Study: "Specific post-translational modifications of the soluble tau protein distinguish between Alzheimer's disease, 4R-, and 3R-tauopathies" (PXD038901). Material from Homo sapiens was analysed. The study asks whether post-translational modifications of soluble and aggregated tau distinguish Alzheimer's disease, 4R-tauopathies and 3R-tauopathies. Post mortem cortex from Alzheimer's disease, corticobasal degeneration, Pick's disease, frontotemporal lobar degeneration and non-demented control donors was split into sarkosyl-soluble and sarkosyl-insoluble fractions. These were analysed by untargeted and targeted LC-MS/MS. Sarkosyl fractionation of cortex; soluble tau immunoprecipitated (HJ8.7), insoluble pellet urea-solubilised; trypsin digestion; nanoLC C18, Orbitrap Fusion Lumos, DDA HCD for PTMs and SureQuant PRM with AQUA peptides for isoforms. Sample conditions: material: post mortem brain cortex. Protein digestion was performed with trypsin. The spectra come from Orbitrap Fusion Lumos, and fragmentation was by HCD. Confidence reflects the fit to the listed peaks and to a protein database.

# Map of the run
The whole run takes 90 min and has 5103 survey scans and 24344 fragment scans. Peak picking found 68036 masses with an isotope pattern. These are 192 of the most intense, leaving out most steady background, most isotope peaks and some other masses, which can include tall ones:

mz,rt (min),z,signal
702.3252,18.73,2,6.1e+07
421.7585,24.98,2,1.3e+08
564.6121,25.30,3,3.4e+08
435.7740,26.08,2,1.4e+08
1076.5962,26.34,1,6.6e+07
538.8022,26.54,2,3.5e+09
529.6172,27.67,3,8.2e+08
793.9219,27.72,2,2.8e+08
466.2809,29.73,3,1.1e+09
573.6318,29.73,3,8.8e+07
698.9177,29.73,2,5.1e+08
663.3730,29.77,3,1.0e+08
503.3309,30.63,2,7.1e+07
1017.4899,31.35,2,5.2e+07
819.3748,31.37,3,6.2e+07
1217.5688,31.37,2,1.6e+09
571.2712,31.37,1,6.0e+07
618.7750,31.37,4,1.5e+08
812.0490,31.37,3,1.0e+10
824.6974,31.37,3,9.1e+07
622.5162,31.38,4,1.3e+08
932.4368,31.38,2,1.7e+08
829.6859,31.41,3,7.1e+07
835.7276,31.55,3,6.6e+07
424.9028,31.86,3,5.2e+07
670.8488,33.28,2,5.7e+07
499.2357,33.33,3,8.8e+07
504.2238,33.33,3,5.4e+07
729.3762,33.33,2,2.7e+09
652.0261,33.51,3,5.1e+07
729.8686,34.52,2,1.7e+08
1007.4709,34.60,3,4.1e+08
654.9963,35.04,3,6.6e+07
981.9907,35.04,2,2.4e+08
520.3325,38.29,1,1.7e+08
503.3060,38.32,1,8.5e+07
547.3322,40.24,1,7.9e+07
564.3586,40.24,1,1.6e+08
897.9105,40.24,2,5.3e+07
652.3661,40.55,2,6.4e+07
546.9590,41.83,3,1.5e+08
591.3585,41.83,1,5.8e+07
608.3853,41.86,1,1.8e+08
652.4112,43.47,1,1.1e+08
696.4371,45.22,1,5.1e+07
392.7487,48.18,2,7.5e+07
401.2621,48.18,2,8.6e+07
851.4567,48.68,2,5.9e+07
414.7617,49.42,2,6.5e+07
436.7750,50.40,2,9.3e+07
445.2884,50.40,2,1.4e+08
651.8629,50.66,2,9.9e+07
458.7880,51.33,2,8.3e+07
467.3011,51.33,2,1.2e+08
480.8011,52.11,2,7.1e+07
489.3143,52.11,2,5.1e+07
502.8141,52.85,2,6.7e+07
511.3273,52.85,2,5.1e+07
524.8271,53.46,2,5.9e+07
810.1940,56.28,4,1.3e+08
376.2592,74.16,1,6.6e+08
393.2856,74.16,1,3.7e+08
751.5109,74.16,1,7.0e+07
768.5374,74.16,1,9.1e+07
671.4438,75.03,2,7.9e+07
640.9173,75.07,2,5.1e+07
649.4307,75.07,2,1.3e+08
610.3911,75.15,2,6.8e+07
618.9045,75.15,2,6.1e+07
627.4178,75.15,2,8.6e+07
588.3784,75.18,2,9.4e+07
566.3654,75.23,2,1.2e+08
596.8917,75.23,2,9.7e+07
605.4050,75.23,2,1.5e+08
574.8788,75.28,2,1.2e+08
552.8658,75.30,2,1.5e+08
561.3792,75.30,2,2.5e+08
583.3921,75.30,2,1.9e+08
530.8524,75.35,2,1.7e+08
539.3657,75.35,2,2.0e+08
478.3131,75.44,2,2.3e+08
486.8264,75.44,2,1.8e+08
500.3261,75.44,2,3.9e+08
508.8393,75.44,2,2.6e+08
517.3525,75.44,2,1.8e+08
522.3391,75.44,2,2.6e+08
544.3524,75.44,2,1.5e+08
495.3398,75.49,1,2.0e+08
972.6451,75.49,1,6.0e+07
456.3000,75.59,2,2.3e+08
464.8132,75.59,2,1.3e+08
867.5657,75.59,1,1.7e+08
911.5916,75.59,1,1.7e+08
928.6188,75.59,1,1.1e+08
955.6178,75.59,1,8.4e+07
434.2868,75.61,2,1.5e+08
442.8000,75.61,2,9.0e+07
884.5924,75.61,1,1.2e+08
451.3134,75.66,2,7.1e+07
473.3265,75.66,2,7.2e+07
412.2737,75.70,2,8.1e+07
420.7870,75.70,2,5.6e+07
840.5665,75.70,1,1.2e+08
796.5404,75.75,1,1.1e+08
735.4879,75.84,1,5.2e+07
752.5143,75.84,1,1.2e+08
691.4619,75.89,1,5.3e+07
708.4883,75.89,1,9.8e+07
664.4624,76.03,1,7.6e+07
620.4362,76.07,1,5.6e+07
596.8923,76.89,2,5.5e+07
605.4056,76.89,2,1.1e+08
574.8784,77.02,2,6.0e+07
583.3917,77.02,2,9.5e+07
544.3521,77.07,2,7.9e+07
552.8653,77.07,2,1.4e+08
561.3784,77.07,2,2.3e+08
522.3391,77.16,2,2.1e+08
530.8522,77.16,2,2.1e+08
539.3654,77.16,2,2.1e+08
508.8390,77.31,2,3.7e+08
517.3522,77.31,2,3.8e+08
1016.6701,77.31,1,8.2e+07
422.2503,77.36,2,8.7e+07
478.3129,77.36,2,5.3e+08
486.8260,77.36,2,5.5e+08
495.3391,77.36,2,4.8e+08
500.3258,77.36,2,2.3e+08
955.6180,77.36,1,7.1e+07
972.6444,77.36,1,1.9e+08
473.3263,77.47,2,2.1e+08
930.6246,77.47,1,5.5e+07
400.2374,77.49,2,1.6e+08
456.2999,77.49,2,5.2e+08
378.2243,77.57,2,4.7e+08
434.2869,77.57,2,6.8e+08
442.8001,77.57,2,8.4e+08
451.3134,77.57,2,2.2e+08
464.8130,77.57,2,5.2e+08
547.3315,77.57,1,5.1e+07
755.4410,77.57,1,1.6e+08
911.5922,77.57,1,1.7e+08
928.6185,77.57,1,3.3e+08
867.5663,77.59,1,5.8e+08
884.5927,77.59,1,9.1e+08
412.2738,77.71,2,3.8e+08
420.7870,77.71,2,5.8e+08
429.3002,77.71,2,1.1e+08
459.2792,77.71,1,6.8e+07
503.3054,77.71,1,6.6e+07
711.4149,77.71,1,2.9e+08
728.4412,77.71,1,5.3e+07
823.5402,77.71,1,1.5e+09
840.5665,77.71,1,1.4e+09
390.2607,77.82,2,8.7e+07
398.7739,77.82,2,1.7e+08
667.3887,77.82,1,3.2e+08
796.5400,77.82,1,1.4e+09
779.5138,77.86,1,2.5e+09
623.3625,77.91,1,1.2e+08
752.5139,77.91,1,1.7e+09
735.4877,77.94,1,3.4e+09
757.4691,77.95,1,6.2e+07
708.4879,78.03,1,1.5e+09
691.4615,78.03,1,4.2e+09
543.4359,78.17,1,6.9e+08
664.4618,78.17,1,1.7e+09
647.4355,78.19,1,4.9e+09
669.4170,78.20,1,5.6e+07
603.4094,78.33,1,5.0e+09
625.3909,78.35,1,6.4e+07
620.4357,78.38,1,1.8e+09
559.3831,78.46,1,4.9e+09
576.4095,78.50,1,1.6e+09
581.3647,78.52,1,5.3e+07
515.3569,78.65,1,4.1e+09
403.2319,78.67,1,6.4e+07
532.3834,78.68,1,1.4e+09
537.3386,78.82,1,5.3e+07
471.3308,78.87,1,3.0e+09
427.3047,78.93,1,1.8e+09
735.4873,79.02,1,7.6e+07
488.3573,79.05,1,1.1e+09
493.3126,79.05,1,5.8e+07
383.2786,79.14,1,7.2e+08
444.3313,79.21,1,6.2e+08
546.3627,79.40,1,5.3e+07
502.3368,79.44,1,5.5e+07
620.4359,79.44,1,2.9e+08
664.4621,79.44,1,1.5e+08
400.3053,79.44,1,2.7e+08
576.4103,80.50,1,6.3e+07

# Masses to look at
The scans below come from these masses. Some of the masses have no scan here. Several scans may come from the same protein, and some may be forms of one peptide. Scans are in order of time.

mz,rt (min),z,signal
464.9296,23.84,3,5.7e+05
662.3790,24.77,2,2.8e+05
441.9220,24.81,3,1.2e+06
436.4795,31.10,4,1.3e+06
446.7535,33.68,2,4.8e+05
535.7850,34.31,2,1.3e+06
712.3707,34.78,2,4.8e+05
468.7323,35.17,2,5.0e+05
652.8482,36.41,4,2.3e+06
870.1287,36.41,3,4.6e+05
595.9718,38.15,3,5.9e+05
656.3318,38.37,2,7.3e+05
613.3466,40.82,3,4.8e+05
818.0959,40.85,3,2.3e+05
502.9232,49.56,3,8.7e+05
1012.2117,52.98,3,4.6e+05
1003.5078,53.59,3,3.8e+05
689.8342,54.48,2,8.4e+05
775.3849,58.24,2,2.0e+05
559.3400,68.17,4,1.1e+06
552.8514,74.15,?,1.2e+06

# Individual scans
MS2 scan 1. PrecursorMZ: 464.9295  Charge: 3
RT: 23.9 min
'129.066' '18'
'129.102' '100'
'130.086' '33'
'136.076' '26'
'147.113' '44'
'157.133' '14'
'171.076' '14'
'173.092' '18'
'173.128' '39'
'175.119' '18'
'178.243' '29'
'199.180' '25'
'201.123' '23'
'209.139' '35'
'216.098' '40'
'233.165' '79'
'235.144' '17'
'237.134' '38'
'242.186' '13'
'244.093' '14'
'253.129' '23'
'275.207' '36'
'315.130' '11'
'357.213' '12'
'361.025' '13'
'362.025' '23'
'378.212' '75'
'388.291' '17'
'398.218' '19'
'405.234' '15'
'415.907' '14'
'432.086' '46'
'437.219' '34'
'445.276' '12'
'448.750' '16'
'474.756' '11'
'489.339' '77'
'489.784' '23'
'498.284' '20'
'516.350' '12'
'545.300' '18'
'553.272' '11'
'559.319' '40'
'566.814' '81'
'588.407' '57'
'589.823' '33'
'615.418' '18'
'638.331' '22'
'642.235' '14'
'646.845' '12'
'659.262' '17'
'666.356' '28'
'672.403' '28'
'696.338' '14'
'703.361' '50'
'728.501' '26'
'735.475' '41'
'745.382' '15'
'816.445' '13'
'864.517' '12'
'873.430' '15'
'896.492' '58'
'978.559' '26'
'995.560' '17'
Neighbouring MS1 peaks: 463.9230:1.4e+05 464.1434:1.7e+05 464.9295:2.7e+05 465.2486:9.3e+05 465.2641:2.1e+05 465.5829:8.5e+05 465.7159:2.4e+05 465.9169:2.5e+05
Peptide: FIHVSHLNANIK
Probability: 99%
Source protein: NADH dehydrogenase [ubiquinone] 1 alpha subcomplex subunit 9, mitochondrial (NDUFA9, Q16795)
Fragment matches:
m/z 147.113: y1 +K
m/z 445.276: y4 +ANI
m/z 559.319: y5 +N
m/z 672.403: y6 +L
m/z 405.234: y7++ +H
m/z 896.492: y8 +S
m/z 448.750: y8++
m/z 995.560: y9 +V
m/z 498.284: y9++
m/z 566.814: y10++ +H
m/z 378.212: y10+++
m/z 415.907: y11+++ +I
m/z 398.218: b3 +FIH
m/z 474.756: b8++
m/z 129.102: y1-H2O
m/z 130.086: y1-NH3
m/z 242.186: y2-H2O
m/z 357.213: y3-NH3
m/z 703.361: b6-H2O
m/z 816.445: b7-H2O
m/z 233.165: a2
Probable co-eluting peptide: TNAENEFVTIKK (3+, m/z 465.25): b2 216.098, y2 275.207, y3 388.291, y4 489.339, y5 588.407, b6 659.262, y6 735.475, y7 864.517, y8 978.559

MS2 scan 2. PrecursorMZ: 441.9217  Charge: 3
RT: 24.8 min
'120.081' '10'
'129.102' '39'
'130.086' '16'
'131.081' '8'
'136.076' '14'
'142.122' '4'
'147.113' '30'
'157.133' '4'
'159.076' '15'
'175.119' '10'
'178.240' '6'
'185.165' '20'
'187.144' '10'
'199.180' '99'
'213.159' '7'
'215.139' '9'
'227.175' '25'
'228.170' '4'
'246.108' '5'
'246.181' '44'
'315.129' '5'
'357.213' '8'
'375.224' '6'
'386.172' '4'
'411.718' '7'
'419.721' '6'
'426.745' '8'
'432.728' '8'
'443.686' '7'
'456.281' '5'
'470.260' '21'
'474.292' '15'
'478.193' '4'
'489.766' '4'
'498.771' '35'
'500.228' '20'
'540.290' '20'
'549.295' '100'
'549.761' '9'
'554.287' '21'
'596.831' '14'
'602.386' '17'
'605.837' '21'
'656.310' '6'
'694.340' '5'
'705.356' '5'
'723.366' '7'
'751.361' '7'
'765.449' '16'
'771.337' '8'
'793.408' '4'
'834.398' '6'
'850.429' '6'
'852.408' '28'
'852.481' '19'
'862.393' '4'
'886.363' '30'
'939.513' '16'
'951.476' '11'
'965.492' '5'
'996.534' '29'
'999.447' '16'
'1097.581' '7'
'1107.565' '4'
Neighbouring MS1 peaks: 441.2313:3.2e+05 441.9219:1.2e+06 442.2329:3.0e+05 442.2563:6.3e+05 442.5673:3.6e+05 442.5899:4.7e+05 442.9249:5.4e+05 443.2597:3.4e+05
Peptide: LLTGSSYKVEVK
Probability: 99%
Source protein: CB1 cannabinoid receptor-interacting protein 1 (CNRIP1, Q96F85)
Fragment matches:
m/z 147.113: y1 +K
m/z 246.181: y2 +V
m/z 375.224: y3 +E
m/z 474.292: y4 +V
m/z 602.386: y5 +K
m/z 765.449: y6 +Y
m/z 852.481: y7 +S
m/z 426.745: y7++
m/z 939.513: y8 +S
m/z 470.260: y8++
m/z 996.534: y9 +G
m/z 498.771: y9++
m/z 1097.581: y10 +T
m/z 549.295: y10++
m/z 605.837: y11++ +L
m/z 227.175: b2 +LL
m/z 129.102: y1-H2O
m/z 130.086: y1-NH3
m/z 228.170: y2-H2O
m/z 357.213: y3-H2O
m/z 456.281: y4-H2O
m/z 489.766: y9-H2O++
m/z 540.290: y10-H2O++
m/z 596.831: y11-H2O++
m/z 199.180: a2
m/z 131.081: int TG-CO
m/z 159.076: int TG
m/z 187.144: int LT-CO
m/z 215.139: int LT
m/z 246.108: int TGS
m/z 136.076: immonium Y
Probable co-eluting peptide: ILVLDDTNHER (3+, m/z 442.23): y1 175.119, y5 656.310, y6 771.337, y7 886.363, y8 999.447

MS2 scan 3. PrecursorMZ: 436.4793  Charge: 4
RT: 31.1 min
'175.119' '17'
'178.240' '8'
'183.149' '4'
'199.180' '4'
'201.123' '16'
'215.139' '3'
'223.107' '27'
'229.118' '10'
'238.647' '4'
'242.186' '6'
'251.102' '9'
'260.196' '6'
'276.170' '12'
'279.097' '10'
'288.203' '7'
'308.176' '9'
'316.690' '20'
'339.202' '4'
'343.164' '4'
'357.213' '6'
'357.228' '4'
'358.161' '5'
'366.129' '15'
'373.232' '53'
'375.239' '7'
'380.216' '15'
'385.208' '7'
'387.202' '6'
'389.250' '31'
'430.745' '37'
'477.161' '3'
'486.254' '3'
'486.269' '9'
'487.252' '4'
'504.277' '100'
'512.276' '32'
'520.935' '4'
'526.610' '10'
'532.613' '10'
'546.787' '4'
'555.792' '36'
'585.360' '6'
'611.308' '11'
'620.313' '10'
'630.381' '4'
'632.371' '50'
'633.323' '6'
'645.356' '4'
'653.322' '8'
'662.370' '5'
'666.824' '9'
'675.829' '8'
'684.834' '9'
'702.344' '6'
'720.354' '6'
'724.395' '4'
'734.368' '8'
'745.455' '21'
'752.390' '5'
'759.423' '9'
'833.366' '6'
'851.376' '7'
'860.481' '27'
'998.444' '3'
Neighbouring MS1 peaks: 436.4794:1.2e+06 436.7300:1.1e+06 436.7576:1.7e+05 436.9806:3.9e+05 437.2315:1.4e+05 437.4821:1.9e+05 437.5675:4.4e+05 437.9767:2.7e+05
Peptide: FKVEESYDLKDTLR
Probability: 99%
Source protein: Serpin B3 (SERPINB3, P29508)
Fragment matches:
m/z 175.119: y1 +R
m/z 288.203: y2 +L
m/z 389.250: y3 +T
m/z 632.371: y5 +KD
m/z 316.690: y5++
m/z 745.455: y6 +L
m/z 373.232: y6++
m/z 860.481: y7 +D
m/z 430.745: y7++
m/z 512.276: y8++ +Y
m/z 555.792: y9++ +S
m/z 684.834: y11++ +EE
m/z 734.368: y12++ +V
m/z 532.613: y13+++ +K
m/z 276.170: b2 +FK
m/z 375.239: b3 +V
m/z 504.277: b4 +E
m/z 633.323: b5 +E
m/z 720.354: b6 +S
m/z 998.444: b8 +YD
m/z 620.313: b10++ +LK
m/z 308.176: y5-NH3++
m/z 546.787: y9-H2O++
m/z 675.829: y11-H2O++
m/z 357.228: b3-H2O
m/z 486.269: b4-H2O
m/z 487.252: b4-NH3
m/z 702.344: b6-H2O
m/z 611.308: b10-H2O++
m/z 201.123: int VE-CO
m/z 215.139: int TL
m/z 223.107: int SY-CO
m/z 229.118: int VE
m/z 242.186: int LK
m/z 251.102: int SY
m/z 279.097: int YD
m/z 339.202: int KVE-H2O
m/z 357.213: int KVE
m/z 358.161: int VEE
m/z 366.129: int SYD
m/z 486.254: int KVEE

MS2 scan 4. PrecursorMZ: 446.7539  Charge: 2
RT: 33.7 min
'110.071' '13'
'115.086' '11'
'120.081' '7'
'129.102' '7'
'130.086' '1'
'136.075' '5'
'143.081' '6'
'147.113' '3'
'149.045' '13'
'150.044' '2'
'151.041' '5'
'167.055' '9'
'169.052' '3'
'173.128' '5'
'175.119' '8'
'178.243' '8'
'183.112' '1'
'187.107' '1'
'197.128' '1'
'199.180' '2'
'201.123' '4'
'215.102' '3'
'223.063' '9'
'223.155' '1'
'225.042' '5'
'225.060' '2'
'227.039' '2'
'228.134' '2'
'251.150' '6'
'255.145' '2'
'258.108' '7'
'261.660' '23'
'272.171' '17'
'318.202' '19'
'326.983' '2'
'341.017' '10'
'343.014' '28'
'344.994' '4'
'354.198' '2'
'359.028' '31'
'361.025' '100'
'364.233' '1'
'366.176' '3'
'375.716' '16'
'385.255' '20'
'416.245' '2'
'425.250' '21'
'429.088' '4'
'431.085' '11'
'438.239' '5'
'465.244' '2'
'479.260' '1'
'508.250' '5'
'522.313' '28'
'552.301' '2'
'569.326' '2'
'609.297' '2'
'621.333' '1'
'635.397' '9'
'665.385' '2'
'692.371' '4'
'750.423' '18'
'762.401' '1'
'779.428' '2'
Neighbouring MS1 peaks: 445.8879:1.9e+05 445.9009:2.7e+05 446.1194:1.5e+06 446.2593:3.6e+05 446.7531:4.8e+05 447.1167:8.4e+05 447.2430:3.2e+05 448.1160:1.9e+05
Peptide: (+43.01)-VDLHLPR
Probability: 85%
Source protein: Serpin B3 (SERPINB3, P29508) (or a close relative)
Fragment matches:
m/z 175.119: y1 +R
m/z 272.171: y2 +P
m/z 385.255: y3 +L
m/z 522.313: y4 +H
m/z 261.660: y4++
m/z 635.397: y5 +L
m/z 318.202: y5++
m/z 750.423: y6 +D
m/z 375.716: y6++
m/z 143.081: b1 +(+43.01)-V
m/z 258.108: b2 +D
m/z 508.250: b4 +LH
m/z 621.333: b5 +L
m/z 255.145: y2-NH3
m/z 115.086: a1
m/z 438.239: precursor-NH3++
m/z 364.233: int LHL
m/z 366.176: int DLH
m/z 479.260: int DLHL
m/z 110.071: immonium H

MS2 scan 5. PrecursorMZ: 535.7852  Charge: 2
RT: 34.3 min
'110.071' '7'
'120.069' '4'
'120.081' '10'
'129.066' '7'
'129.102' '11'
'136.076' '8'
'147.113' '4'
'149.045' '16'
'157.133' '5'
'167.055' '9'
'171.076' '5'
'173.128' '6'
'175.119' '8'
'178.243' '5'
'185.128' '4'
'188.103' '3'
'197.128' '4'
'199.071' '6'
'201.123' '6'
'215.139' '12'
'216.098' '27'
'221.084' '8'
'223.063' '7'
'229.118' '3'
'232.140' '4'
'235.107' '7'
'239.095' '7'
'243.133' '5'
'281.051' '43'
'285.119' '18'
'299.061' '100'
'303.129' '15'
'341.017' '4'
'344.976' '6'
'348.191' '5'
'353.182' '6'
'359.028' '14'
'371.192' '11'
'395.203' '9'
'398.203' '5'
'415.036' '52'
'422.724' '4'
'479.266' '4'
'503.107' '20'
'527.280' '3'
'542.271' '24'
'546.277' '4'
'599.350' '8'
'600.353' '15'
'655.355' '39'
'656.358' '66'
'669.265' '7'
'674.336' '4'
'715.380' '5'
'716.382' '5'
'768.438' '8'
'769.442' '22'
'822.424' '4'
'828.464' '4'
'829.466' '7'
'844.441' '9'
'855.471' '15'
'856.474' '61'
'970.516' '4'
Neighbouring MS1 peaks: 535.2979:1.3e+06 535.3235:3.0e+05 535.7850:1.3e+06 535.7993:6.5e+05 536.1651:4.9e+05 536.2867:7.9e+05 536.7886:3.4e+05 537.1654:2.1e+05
Peptide: TNSILFYGR
Probability: 99%
Source protein: Serpin B3 (SERPINB3, P29508) (or a close relative)
Fragment matches:
m/z 175.119: y1 +R
m/z 232.140: y2 +G
m/z 395.203: y3 +Y
m/z 542.271: y4 +F
m/z 655.355: y5 +L
m/z 768.438: y6 +I
m/z 855.471: y7 +S
m/z 216.098: b2 +TN
m/z 303.129: b3 +S
m/z 199.071: b2-NH3
m/z 285.119: b3-H2O
m/z 398.203: b4-H2O
m/z 188.103: a2
m/z 120.081: immonium F
m/z 136.076: immonium Y

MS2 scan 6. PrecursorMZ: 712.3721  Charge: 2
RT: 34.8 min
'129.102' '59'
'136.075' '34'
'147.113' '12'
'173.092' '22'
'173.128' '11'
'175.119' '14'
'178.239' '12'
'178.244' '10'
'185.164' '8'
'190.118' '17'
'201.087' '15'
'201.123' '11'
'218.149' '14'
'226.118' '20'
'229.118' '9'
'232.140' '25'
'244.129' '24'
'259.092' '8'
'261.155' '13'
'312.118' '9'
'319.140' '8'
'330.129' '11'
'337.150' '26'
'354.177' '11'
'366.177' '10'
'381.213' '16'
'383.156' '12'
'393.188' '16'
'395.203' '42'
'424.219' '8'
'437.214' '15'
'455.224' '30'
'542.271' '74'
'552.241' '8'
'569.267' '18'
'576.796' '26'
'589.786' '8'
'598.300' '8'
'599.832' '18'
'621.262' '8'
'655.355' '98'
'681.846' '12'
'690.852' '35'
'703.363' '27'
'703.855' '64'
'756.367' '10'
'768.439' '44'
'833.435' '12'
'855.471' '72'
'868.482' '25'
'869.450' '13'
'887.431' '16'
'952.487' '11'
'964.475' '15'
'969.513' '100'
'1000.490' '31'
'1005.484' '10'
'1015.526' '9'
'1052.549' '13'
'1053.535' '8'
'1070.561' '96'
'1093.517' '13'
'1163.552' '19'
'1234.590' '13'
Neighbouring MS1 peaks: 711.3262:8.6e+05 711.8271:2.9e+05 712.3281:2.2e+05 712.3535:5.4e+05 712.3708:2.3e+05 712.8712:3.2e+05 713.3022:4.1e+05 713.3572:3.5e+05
Relative to scan 5, this peptide measures about 353.17 Da heavier. Recurring here: scan 5's y1, y2, y3, y4, y5, y6 and y7. Moved by the same mass: scan 5's b2 to 569.267 (b5 here).
Peptide: (-17.03)-QNKTNSILFYGR
Probability: 99%
Source protein: Serpin B3 (SERPINB3, P29508) (or a close relative)
Fragment matches:
m/z 175.119: y1 +R
m/z 232.140: y2 +G
m/z 395.203: y3 +Y
m/z 542.271: y4 +F
m/z 655.355: y5 +L
m/z 768.439: y6 +I
m/z 855.471: y7 +S
m/z 969.513: y8 +N
m/z 1070.561: y9 +T
m/z 599.832: y10++ +K
m/z 354.177: b3 +(-17.03)-QNK
m/z 455.224: b4 +T
m/z 569.267: b5 +N
m/z 952.487: y8-NH3
m/z 1052.549: y9-H2O
m/z 1053.535: y9-NH3
m/z 337.150: b3-NH3
m/z 437.214: b4-H2O
m/z 552.241: b5-NH3
m/z 703.363: precursor-H2O++
m/z 703.855: precursor-NH3++
m/z 173.128: int SI-CO
m/z 201.123: int SI
m/z 136.075: immonium Y

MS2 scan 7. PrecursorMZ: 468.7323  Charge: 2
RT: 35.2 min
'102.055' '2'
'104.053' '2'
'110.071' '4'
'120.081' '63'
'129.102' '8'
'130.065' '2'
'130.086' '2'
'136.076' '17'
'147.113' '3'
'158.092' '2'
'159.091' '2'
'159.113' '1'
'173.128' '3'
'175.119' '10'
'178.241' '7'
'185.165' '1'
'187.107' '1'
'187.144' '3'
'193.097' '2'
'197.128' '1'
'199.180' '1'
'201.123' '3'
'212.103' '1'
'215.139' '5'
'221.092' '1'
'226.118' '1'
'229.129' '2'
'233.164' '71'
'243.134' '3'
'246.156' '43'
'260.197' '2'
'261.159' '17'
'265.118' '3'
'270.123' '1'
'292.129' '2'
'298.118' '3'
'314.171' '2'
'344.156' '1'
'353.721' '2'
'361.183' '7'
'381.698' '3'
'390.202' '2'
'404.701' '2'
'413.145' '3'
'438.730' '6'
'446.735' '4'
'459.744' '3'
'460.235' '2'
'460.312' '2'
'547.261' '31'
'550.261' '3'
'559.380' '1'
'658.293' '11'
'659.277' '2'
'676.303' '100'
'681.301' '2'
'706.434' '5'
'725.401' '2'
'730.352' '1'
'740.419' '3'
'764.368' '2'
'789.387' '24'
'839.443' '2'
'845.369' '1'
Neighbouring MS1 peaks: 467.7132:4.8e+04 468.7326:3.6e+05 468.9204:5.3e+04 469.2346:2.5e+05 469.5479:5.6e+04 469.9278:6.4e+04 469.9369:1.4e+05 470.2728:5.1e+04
Peptide: FLEWDAR
Probability: 99%
Source protein: NADH dehydrogenase [ubiquinone] 1 alpha subcomplex subunit 9, mitochondrial (NDUFA9, Q16795)
Fragment matches:
m/z 175.119: y1 +R
m/z 246.156: y2 +A
m/z 361.183: y3 +D
m/z 547.261: y4 +W
m/z 676.303: y5 +E
m/z 789.387: y6 +L
m/z 261.159: b2 +FL
m/z 390.202: b3 +E
m/z 158.092: y1-NH3
m/z 229.129: y2-NH3
m/z 344.156: y3-NH3
m/z 658.293: y5-H2O
m/z 659.277: y5-NH3
m/z 233.164: a2
m/z 215.139: int LE-CO
m/z 243.134: int LE
m/z 102.055: immonium E
m/z 120.081: immonium F
m/z 159.091: immonium W

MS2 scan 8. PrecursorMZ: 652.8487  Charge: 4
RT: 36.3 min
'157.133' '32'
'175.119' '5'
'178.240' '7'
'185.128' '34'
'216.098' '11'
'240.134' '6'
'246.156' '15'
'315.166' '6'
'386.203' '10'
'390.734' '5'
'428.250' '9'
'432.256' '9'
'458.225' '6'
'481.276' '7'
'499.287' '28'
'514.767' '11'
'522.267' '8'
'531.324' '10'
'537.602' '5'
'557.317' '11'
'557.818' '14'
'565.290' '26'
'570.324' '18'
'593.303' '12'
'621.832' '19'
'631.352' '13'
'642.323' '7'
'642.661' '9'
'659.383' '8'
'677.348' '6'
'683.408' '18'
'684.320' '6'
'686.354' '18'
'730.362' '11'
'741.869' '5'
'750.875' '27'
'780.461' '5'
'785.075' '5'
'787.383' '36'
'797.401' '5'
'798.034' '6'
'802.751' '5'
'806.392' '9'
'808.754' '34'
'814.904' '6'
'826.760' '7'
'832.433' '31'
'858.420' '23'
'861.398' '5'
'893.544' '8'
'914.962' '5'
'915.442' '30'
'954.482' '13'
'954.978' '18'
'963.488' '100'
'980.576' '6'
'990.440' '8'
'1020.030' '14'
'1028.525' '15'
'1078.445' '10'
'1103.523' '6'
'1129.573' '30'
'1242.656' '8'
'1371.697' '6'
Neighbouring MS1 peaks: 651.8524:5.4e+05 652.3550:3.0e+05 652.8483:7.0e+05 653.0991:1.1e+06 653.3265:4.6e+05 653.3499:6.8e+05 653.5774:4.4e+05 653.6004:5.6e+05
Peptide: IAAGEKIPLSQEEITLQGHAFEAR
Probability: 99%
Source protein: Methylcrotonoyl-CoA carboxylase subunit alpha, mitochondrial (MCCC1, Q96RQ3)
Fragment matches:
m/z 175.119: y1 +R
m/z 246.156: y2 +A
m/z 522.267: y4 +FE
m/z 593.303: y5 +A
m/z 730.362: y6 +H
m/z 787.383: y7 +G
m/z 915.442: y8 +Q
m/z 458.225: y8++
m/z 1028.525: y9 +L
m/z 514.767: y9++
m/z 1129.573: y10 +T
m/z 565.290: y10++
m/z 1242.656: y11 +I
m/z 621.832: y11++
m/z 1371.697: y12 +E
m/z 686.354: y12++
m/z 750.875: y13++ +E
m/z 814.904: y14++ +Q
m/z 858.420: y15++ +S
m/z 914.962: y16++ +L
m/z 963.488: y17++ +P
m/z 642.661: y17+++
m/z 1020.030: y18++ +I
m/z 785.075: y21+++ +GEK
m/z 808.754: y22+++ +A
m/z 832.433: y23+++ +A
m/z 185.128: b2 +IA
m/z 570.324: b6
m/z 683.408: b7 +I
m/z 780.461: b8 +P
m/z 390.734: b8++
m/z 893.544: b9 +L
m/z 980.576: b10 +S
m/z 677.348: y12-H2O++
m/z 741.869: y13-H2O++
m/z 806.392: y14-NH3++
m/z 954.482: y17-H2O++
m/z 954.978: y17-NH3++
m/z 157.133: a2
m/z 216.098: int SQ
m/z 315.166: int GEK
m/z 386.203: int AGEK
m/z 428.250: int GEKI
m/z 684.320: int PLSQEE

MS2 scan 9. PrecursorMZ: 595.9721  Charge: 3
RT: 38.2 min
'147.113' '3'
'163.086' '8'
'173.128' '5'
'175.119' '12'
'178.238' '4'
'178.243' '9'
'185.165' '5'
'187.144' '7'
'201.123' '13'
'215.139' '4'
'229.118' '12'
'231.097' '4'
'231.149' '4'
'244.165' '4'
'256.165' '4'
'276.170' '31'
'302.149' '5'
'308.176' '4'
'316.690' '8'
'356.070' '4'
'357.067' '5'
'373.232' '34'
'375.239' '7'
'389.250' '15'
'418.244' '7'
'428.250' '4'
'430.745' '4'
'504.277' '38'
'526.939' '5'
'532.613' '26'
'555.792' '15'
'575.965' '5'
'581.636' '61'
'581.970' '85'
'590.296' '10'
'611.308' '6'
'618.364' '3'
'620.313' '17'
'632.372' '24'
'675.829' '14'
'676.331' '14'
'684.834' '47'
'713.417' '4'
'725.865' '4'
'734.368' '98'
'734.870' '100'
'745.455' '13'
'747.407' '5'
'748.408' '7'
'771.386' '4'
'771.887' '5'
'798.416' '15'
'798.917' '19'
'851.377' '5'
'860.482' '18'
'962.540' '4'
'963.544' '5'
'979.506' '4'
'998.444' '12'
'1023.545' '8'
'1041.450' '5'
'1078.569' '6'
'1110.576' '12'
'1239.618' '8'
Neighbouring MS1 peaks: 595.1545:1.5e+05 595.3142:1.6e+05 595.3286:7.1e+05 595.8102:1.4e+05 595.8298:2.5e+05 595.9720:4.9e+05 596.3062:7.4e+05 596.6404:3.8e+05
Against scan 3, this peptide measures about 43.01 Da heavier. Recurring here: scan 3's y6, y6++, y7, y7++, y9++, y11++, y12++ and y13+++. Moved by the same mass: that scan's b3 to 418.244, b5 to 676.331, b8 to 1041.450.
Peptide: (+43.01)-FKVEESYDLKDTLR
Probability: 85%
Source protein: Serpin B3 (SERPINB3, P29508)
Fragment matches:
m/z 175.119: y1 +R
m/z 389.250: y3 +TL
m/z 504.277: y4 +D
m/z 632.372: y5 +K
m/z 316.690: y5++
m/z 745.455: y6 +L
m/z 373.232: y6++
m/z 860.482: y7 +D
m/z 430.745: y7++
m/z 1023.545: y8 +Y
m/z 1110.576: y9 +S
m/z 555.792: y9++
m/z 1239.618: y10 +E
m/z 620.313: y10++
m/z 684.834: y11++ +E
m/z 734.368: y12++ +V
m/z 798.416: y13++ +K
m/z 532.613: y13+++
m/z 418.244: b3 +(+43.01)-FKV
m/z 676.331: b5 +EE
m/z 1041.450: b8 +SYD
m/z 308.176: y5-NH3++
m/z 611.308: y10-H2O++
m/z 675.829: y11-H2O++
m/z 302.149: b2-NH3
m/z 163.086: a1
m/z 590.296: precursor-NH3+++
m/z 187.144: int TL-CO
m/z 201.123: int VE-CO
m/z 215.139: int TL
m/z 229.118: int VE
m/z 734.870: y12++ 13C
m/z 798.917: y13++ 13C

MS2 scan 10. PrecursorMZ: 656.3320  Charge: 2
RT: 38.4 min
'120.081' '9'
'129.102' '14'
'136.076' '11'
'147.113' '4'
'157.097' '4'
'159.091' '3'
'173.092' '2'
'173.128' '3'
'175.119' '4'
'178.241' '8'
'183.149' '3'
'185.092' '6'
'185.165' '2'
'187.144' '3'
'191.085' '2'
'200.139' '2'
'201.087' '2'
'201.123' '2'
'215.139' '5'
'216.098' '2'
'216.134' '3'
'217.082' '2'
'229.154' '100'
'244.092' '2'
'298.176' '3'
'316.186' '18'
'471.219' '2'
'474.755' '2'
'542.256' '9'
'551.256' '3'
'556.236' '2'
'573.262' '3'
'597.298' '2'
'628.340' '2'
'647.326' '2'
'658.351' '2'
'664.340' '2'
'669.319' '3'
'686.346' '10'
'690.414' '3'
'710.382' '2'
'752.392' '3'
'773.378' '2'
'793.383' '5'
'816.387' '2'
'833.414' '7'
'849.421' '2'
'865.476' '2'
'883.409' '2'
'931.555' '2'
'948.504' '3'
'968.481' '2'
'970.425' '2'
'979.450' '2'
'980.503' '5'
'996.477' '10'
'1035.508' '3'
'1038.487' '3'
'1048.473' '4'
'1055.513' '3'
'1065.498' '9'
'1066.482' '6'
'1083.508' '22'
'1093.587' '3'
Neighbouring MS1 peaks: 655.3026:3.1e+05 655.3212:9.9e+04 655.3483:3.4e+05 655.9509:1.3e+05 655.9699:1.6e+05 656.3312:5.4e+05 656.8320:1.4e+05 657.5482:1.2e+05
Peptide: SKENNIFYSPI
Probability: 95%
Source protein: Serpin B3 (SERPINB3, P29508) (or a close relative)
Fragment matches:
m/z 229.154: y2 +PI
m/z 316.186: y3 +S
m/z 216.134: b2 +SK
m/z 573.262: b5 +ENN
m/z 686.346: b6 +I
m/z 833.414: b7 +F
m/z 996.477: b8 +Y
m/z 1083.508: b9 +S
m/z 542.256: b9++
m/z 298.176: y3-H2O
m/z 556.236: b5-NH3
m/z 669.319: b6-NH3
m/z 816.387: b7-NH3
m/z 979.450: b8-NH3
m/z 1065.498: b9-H2O
m/z 1066.482: b9-NH3
m/z 658.351: a6
m/z 968.481: a8
m/z 1055.513: a9
m/z 647.326: precursor-H2O++
m/z 157.097: int SP-CO
m/z 185.092: int SP
m/z 216.098: int EN-CO
m/z 244.092: int EN
m/z 471.219: int ENNI
m/z 120.081: immonium F
m/z 136.076: immonium Y

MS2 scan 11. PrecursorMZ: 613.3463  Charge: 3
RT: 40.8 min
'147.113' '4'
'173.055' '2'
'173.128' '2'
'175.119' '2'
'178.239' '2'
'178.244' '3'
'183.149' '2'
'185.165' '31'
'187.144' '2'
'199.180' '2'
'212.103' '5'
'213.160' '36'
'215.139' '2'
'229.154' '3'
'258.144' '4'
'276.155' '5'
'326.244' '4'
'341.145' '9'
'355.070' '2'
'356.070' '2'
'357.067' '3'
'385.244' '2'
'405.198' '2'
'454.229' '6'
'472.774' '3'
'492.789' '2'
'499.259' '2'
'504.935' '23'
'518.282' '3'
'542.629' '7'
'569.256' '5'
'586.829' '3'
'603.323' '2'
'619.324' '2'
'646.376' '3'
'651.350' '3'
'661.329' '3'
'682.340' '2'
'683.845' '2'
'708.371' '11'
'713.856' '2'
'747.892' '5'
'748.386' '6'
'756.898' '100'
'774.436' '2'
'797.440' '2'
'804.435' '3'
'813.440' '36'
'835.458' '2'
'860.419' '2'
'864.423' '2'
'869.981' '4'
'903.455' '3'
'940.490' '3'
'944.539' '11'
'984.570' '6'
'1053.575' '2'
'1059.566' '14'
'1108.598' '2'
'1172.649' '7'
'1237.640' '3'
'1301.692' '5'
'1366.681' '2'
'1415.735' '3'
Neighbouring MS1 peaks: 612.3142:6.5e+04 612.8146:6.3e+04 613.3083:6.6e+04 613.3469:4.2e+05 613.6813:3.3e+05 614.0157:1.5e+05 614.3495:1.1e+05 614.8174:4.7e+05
Peptide: VLLPNEIDGLQKLEEK
Probability: 99%
Source protein: Serpin B3 (SERPINB3, P29508) (or a close relative)
Fragment matches:
m/z 147.113: y1 +K
m/z 276.155: y2 +E
m/z 405.198: y3 +E
m/z 518.282: y4 +L
m/z 646.376: y5 +K
m/z 774.436: y6 +Q
m/z 944.539: y8 +GL
m/z 472.774: y8++
m/z 1059.566: y9 +D
m/z 1172.649: y10 +I
m/z 586.829: y10++
m/z 1301.692: y11 +E
m/z 651.350: y11++
m/z 1415.735: y12 +N
m/z 708.371: y12++
m/z 756.898: y13++ +P
m/z 504.935: y13+++
m/z 813.440: y14++ +L
m/z 542.629: y14+++
m/z 869.981: y15++ +L
m/z 213.160: b2 +VL
m/z 326.244: b3 +L
m/z 258.144: y2-H2O
m/z 747.892: y13-H2O++
m/z 748.386: y13-NH3++
m/z 804.435: y14-H2O++
m/z 185.165: a2
m/z 173.055: int DG
m/z 212.103: int PN
m/z 341.145: int PNE
m/z 454.229: int LPNE
m/z 569.256: int PNEID

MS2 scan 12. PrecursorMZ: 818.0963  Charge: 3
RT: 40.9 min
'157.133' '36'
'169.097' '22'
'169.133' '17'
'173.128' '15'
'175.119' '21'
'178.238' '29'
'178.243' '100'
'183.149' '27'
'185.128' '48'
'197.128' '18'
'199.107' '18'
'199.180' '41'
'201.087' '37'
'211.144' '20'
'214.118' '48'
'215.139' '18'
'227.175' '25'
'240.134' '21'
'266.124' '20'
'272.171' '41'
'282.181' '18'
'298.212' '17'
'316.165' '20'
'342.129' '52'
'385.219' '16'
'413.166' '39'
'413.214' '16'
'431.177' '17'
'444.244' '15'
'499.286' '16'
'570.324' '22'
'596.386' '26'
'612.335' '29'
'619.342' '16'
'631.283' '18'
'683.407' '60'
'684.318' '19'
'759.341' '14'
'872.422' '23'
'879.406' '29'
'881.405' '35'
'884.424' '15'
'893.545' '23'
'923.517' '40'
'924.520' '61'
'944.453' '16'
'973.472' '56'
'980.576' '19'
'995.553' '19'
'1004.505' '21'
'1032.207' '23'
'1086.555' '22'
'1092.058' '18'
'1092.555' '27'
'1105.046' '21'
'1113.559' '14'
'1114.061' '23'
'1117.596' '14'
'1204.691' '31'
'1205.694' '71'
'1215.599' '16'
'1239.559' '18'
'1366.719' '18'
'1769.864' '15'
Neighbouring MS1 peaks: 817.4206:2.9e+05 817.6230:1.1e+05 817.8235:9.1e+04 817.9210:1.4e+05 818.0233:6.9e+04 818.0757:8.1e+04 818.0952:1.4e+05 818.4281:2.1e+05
Against scan 8, the neutral mass is about 156.10 Da lighter. Recurring here: that scan's b2, b6, b7, b9 and b10. Shifted by that mass: that scan's y7 to 631.283 (y6 here), y8 to 759.341 (y7 here), y9 to 872.422 (y8 here), y10 to 973.472 (y9 here), y11 to 1086.555 (y10 here).
Peptide: IAAGEKIPLSQEEITLQGHAFEA
Probability: 99%
Source protein: Methylcrotonoyl-CoA carboxylase subunit alpha, mitochondrial (MCCC1, Q96RQ3)
Fragment matches:
m/z 631.283: y6
m/z 759.341: y7 +Q
m/z 872.422: y8 +L
m/z 973.472: y9 +T
m/z 1086.555: y10 +I
m/z 1215.599: y11 +E
m/z 1769.864: y16
m/z 185.128: b2 +IA
m/z 570.324: b6
m/z 683.407: b7 +I
m/z 893.545: b9 +PL
m/z 980.576: b10 +S
m/z 619.342: b12++ +QE
m/z 1366.719: b13 +E
m/z 1117.596: b21++
m/z 201.087: y2-H2O
m/z 157.133: a2
m/z 266.124: int GHA
m/z 684.318: int PLSQEE

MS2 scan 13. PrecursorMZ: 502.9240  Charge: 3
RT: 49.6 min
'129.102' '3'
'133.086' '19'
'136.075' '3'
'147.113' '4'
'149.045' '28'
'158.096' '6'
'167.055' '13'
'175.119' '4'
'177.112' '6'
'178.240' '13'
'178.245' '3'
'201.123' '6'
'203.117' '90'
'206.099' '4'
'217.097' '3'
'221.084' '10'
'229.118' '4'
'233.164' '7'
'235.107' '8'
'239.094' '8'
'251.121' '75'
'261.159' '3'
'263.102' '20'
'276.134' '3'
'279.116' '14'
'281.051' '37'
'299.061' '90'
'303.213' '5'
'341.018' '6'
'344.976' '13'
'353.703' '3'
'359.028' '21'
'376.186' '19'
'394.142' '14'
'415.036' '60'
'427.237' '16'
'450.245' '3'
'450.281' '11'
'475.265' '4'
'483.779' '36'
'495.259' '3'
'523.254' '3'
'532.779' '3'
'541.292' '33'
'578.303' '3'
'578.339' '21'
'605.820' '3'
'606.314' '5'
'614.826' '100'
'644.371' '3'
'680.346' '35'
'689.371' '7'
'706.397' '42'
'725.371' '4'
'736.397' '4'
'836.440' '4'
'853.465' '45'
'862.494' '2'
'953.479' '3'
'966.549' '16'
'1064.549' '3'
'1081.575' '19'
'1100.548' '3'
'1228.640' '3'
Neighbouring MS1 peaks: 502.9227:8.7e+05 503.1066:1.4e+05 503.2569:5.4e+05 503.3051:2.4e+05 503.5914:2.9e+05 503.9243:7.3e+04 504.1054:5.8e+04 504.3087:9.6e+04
Peptide: FMFDLFQQFRK
Probability: 99%
Source protein: Serpin B3 (SERPINB3, P29508) (or a close relative)
Fragment matches:
m/z 147.113: y1 +K
m/z 303.213: y2 +R
m/z 450.281: y3 +F
m/z 578.339: y4 +Q
m/z 706.397: y5 +Q
m/z 353.703: y5++
m/z 853.465: y6 +F
m/z 427.237: y6++
m/z 966.549: y7 +L
m/z 483.779: y7++
m/z 1081.575: y8 +D
m/z 541.292: y8++
m/z 1228.640: y9 +F
m/z 614.826: y9++
m/z 680.346: y10++ +M
m/z 279.116: b2 +FM
m/z 129.102: y1-H2O
m/z 689.371: y5-NH3
m/z 836.440: y6-NH3
m/z 475.265: y7-NH3++
m/z 1064.549: y8-NH3
m/z 532.779: y8-NH3++
m/z 605.820: y9-H2O++
m/z 606.314: y9-NH3++
m/z 251.121: a2
m/z 201.123: int DL-CO
m/z 229.118: int DL
m/z 233.164: int LF-CO
m/z 235.107: int FD-CO
m/z 261.159: int LF
m/z 263.102: int FD
m/z 276.134: int FQ
m/z 376.186: int FDL
m/z 394.142: int MFD
m/z 523.254: int FDLF

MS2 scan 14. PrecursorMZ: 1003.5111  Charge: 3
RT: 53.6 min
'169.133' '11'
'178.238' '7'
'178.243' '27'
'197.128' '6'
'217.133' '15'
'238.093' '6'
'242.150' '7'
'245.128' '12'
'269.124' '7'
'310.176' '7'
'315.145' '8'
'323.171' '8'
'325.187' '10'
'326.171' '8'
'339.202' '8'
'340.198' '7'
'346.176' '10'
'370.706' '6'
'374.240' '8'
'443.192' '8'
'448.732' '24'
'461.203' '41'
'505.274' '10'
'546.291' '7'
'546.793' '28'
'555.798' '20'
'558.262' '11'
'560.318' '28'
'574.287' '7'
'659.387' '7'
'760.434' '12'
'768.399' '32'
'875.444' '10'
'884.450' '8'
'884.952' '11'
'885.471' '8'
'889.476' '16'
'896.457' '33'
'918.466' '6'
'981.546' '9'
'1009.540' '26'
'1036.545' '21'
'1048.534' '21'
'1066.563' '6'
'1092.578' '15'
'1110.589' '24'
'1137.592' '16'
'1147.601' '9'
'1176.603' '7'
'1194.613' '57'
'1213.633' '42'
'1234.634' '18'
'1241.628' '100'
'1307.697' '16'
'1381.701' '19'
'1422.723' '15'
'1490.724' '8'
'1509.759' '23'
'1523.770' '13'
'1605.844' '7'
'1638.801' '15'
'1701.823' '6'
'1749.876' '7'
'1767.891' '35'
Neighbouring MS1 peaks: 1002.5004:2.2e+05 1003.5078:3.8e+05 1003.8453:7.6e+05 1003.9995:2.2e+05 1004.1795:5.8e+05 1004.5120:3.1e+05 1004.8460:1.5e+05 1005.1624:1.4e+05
Peptide: SGERQPIQITMPFTDIGTFETVWQVK
Probability: 99%
Source protein: CB1 cannabinoid receptor-interacting protein 1 (CNRIP1, Q96F85)
Fragment matches:
m/z 374.240: y3 +QVK
m/z 560.318: y4 +W
m/z 659.387: y5 +V
m/z 760.434: y6 +T
m/z 889.476: y7 +E
m/z 1036.545: y8 +F
m/z 1137.592: y9 +T
m/z 1194.613: y10 +G
m/z 1307.697: y11 +I
m/z 1422.723: y12 +D
m/z 1523.770: y13 +T
m/z 1767.891: y15 +PF
m/z 884.450: y15++
m/z 558.262: b5
m/z 768.399: b7 +PI
m/z 896.457: b8 +Q
m/z 448.732: b8++
m/z 1009.540: b9 +I
m/z 505.274: b9++
m/z 1110.589: b10 +T
m/z 555.798: b10++
m/z 1241.628: b11 +M
m/z 1701.823: b15
m/z 1176.603: y10-H2O
m/z 1749.876: y15-H2O
m/z 875.444: y15-H2O++
m/z 1092.578: b10-H2O
m/z 546.793: b10-H2O++
m/z 981.546: a9
m/z 1213.633: a11
m/z 217.133: int PF-CO
m/z 242.150: int IQ
m/z 245.128: int PF
m/z 315.145: int WQ
m/z 339.202: int QPI
m/z 346.176: int PFT
m/z 461.203: int PFTD
m/z 574.287: int PFTDI
m/z 884.952: y15++ 13C

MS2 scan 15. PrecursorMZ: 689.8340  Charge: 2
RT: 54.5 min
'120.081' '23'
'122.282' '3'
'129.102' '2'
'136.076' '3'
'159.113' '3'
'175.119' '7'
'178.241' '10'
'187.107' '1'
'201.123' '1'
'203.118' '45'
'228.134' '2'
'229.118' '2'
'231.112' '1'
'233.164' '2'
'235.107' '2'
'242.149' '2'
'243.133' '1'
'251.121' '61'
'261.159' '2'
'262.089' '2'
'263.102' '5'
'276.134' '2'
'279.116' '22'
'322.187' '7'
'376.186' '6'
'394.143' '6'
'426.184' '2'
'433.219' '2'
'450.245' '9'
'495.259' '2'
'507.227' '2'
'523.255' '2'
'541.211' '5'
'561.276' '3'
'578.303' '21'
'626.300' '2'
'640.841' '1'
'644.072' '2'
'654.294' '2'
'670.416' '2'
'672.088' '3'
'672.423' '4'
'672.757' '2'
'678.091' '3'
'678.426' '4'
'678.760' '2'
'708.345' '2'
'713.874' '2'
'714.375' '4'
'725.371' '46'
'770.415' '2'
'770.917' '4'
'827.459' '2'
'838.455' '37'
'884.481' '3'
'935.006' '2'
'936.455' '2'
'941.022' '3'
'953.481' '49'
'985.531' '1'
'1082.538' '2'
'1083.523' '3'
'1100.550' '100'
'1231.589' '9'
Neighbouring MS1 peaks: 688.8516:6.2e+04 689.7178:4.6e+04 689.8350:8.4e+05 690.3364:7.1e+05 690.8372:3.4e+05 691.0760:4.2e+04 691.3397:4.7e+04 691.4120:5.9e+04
Against scan 13, this peptide measures about 128.10 Da lighter. The peaks in common include scan 13's b2. Moved by the same mass: that scan's y2 to 175.119 (y1 here), y3 to 322.187 (y2 here), y4 to 450.245 (y3 here), y5 to 578.303 (y4 here), y6 to 725.371 (y5 here).
Peptide: FMFDLFQQFR
Probability: 99%
Source protein: Serpin B3 (SERPINB3, P29508) (or a close relative)
Fragment matches:
m/z 175.119: y1 +R
m/z 322.187: y2 +F
m/z 450.245: y3 +Q
m/z 578.303: y4 +Q
m/z 725.371: y5 +F
m/z 838.455: y6 +L
m/z 953.481: y7 +D
m/z 1100.550: y8 +F
m/z 1231.589: y9 +M
m/z 279.116: b2 +FM
m/z 426.184: b3 +F
m/z 541.211: b4 +D
m/z 654.294: b5 +L
m/z 433.219: y3-NH3
m/z 561.276: y4-NH3
m/z 708.345: y5-NH3
m/z 936.455: y7-NH3
m/z 1082.538: y8-H2O
m/z 1083.523: y8-NH3
m/z 251.121: a2
m/z 626.300: a5
m/z 201.123: int DL-CO
m/z 229.118: int DL
m/z 233.164: int LF-CO
m/z 235.107: int FD-CO
m/z 261.159: int LF
m/z 263.102: int FD
m/z 276.134: int FQ
m/z 376.186: int FDL
m/z 394.143: int MFD
m/z 507.227: int MFDL
m/z 523.255: int FDLF
m/z 120.081: immonium F

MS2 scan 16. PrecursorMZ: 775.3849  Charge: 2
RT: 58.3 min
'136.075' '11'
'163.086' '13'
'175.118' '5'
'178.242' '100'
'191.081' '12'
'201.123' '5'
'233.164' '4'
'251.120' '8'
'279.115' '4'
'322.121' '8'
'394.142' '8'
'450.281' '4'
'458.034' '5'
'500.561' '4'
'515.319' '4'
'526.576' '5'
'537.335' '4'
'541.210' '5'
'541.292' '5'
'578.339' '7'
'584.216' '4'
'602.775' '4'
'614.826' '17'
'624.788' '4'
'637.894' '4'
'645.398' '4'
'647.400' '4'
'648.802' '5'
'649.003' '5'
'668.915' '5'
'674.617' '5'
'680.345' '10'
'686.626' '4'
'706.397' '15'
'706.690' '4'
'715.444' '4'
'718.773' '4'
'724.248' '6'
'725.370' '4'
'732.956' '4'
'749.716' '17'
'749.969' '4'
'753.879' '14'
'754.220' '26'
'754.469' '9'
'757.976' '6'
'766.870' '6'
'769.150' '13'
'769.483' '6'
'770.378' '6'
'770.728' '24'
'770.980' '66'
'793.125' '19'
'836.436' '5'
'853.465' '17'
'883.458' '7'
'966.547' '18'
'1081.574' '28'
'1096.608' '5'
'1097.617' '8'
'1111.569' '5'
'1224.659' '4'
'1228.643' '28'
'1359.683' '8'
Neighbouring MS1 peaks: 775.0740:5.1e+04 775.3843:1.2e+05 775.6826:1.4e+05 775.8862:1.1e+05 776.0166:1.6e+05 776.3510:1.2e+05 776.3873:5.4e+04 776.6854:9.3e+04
Relative to scan 13, this peptide measures about 43.01 Da heavier. The peaks in common include scan 13's y5, y6, y7, y8, y8++, y9, y9++ and y10++. Moved by the same mass: scan 13's b2 to 322.121.
Peptide: (+43.01)-FMFDLFQQFRK
Probability: 85%
Source protein: Serpin B3 (SERPINB3, P29508) (or a close relative)
Fragment matches:
m/z 450.281: y3 +FRK
m/z 578.339: y4 +Q
m/z 706.397: y5 +Q
m/z 853.465: y6 +F
m/z 966.547: y7 +L
m/z 1081.574: y8 +D
m/z 541.292: y8++
m/z 1228.643: y9 +F
m/z 614.826: y9++
m/z 1359.683: y10 +M
m/z 680.345: y10++
m/z 191.081: b1 +(+43.01)-F
m/z 322.121: b2 +M
m/z 584.216: b4 +FD
m/z 836.436: y6-NH3
m/z 163.086: a1
m/z 766.870: precursor-NH3++
m/z 394.142: int MFD

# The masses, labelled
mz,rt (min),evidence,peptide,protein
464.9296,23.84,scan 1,FIHVSHLNANIK,NDUFA9
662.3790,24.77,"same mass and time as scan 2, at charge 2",LLTGSSYKVEVK,CNRIP1
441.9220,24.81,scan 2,LLTGSSYKVEVK,CNRIP1
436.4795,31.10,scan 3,FKVEESYDLKDTLR,SERPINB3
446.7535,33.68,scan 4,(+43.01)-VDLHLPR,SERPINB3 (or a close relative)
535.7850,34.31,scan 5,TNSILFYGR,SERPINB3 (or a close relative)
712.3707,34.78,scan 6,(-17.03)-QNKTNSILFYGR,SERPINB3 (or a close relative)
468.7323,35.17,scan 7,FLEWDAR,NDUFA9
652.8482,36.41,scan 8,IAAGEKIPLSQEEITLQGHAFEAR,MCCC1
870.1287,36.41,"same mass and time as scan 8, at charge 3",IAAGEKIPLSQEEITLQGHAFEAR,MCCC1
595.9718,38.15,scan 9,(+43.01)-FKVEESYDLKDTLR,SERPINB3
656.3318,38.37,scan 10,SKENNIFYSPI,SERPINB3 (or a close relative)
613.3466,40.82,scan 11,VLLPNEIDGLQKLEEK,SERPINB3 (or a close relative)
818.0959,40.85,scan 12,IAAGEKIPLSQEEITLQGHAFEA,MCCC1
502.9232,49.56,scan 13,FMFDLFQQFRK,SERPINB3 (or a close relative)
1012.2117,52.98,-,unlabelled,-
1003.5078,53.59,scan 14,SGERQPIQITMPFTDIGTFETVWQVK,CNRIP1
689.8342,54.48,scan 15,FMFDLFQQFR,SERPINB3 (or a close relative)
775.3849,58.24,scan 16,(+43.01)-FMFDLFQQFRK,SERPINB3 (or a close relative)
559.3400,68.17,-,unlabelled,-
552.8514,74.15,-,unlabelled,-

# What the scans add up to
- Scans 1 and 7: 2 peptides of NADH dehydrogenase [ubiquinone] 1 alpha subcomplex subunit 9, mitochondrial (NDUFA9, Q16795). These scans cover residues 105-111 and 164-175 of its 377 residues.
- Scans 2 and 14: 2 peptides of CB1 cannabinoid receptor-interacting protein 1 (CNRIP1, Q96F85). These scans cover residues 40-51 and 99-124 of its 164 residues.
- Scans 3, 4, 5, 6, 9, 10, 11, 13, 15 and 16: 8 peptides of Serpin B3 (SERPINB3, P29508). These scans cover residues 11-32, 245-260, 280-300 and 375-386 of its 390 residues. 7 of the peptides could also come from a close relative.
- Scans 8 and 12: 2 peptides of Methylcrotonoyl-CoA carboxylase subunit alpha, mitochondrial (MCCC1, Q96RQ3). These scans cover residues 362-385 of its 725 residues.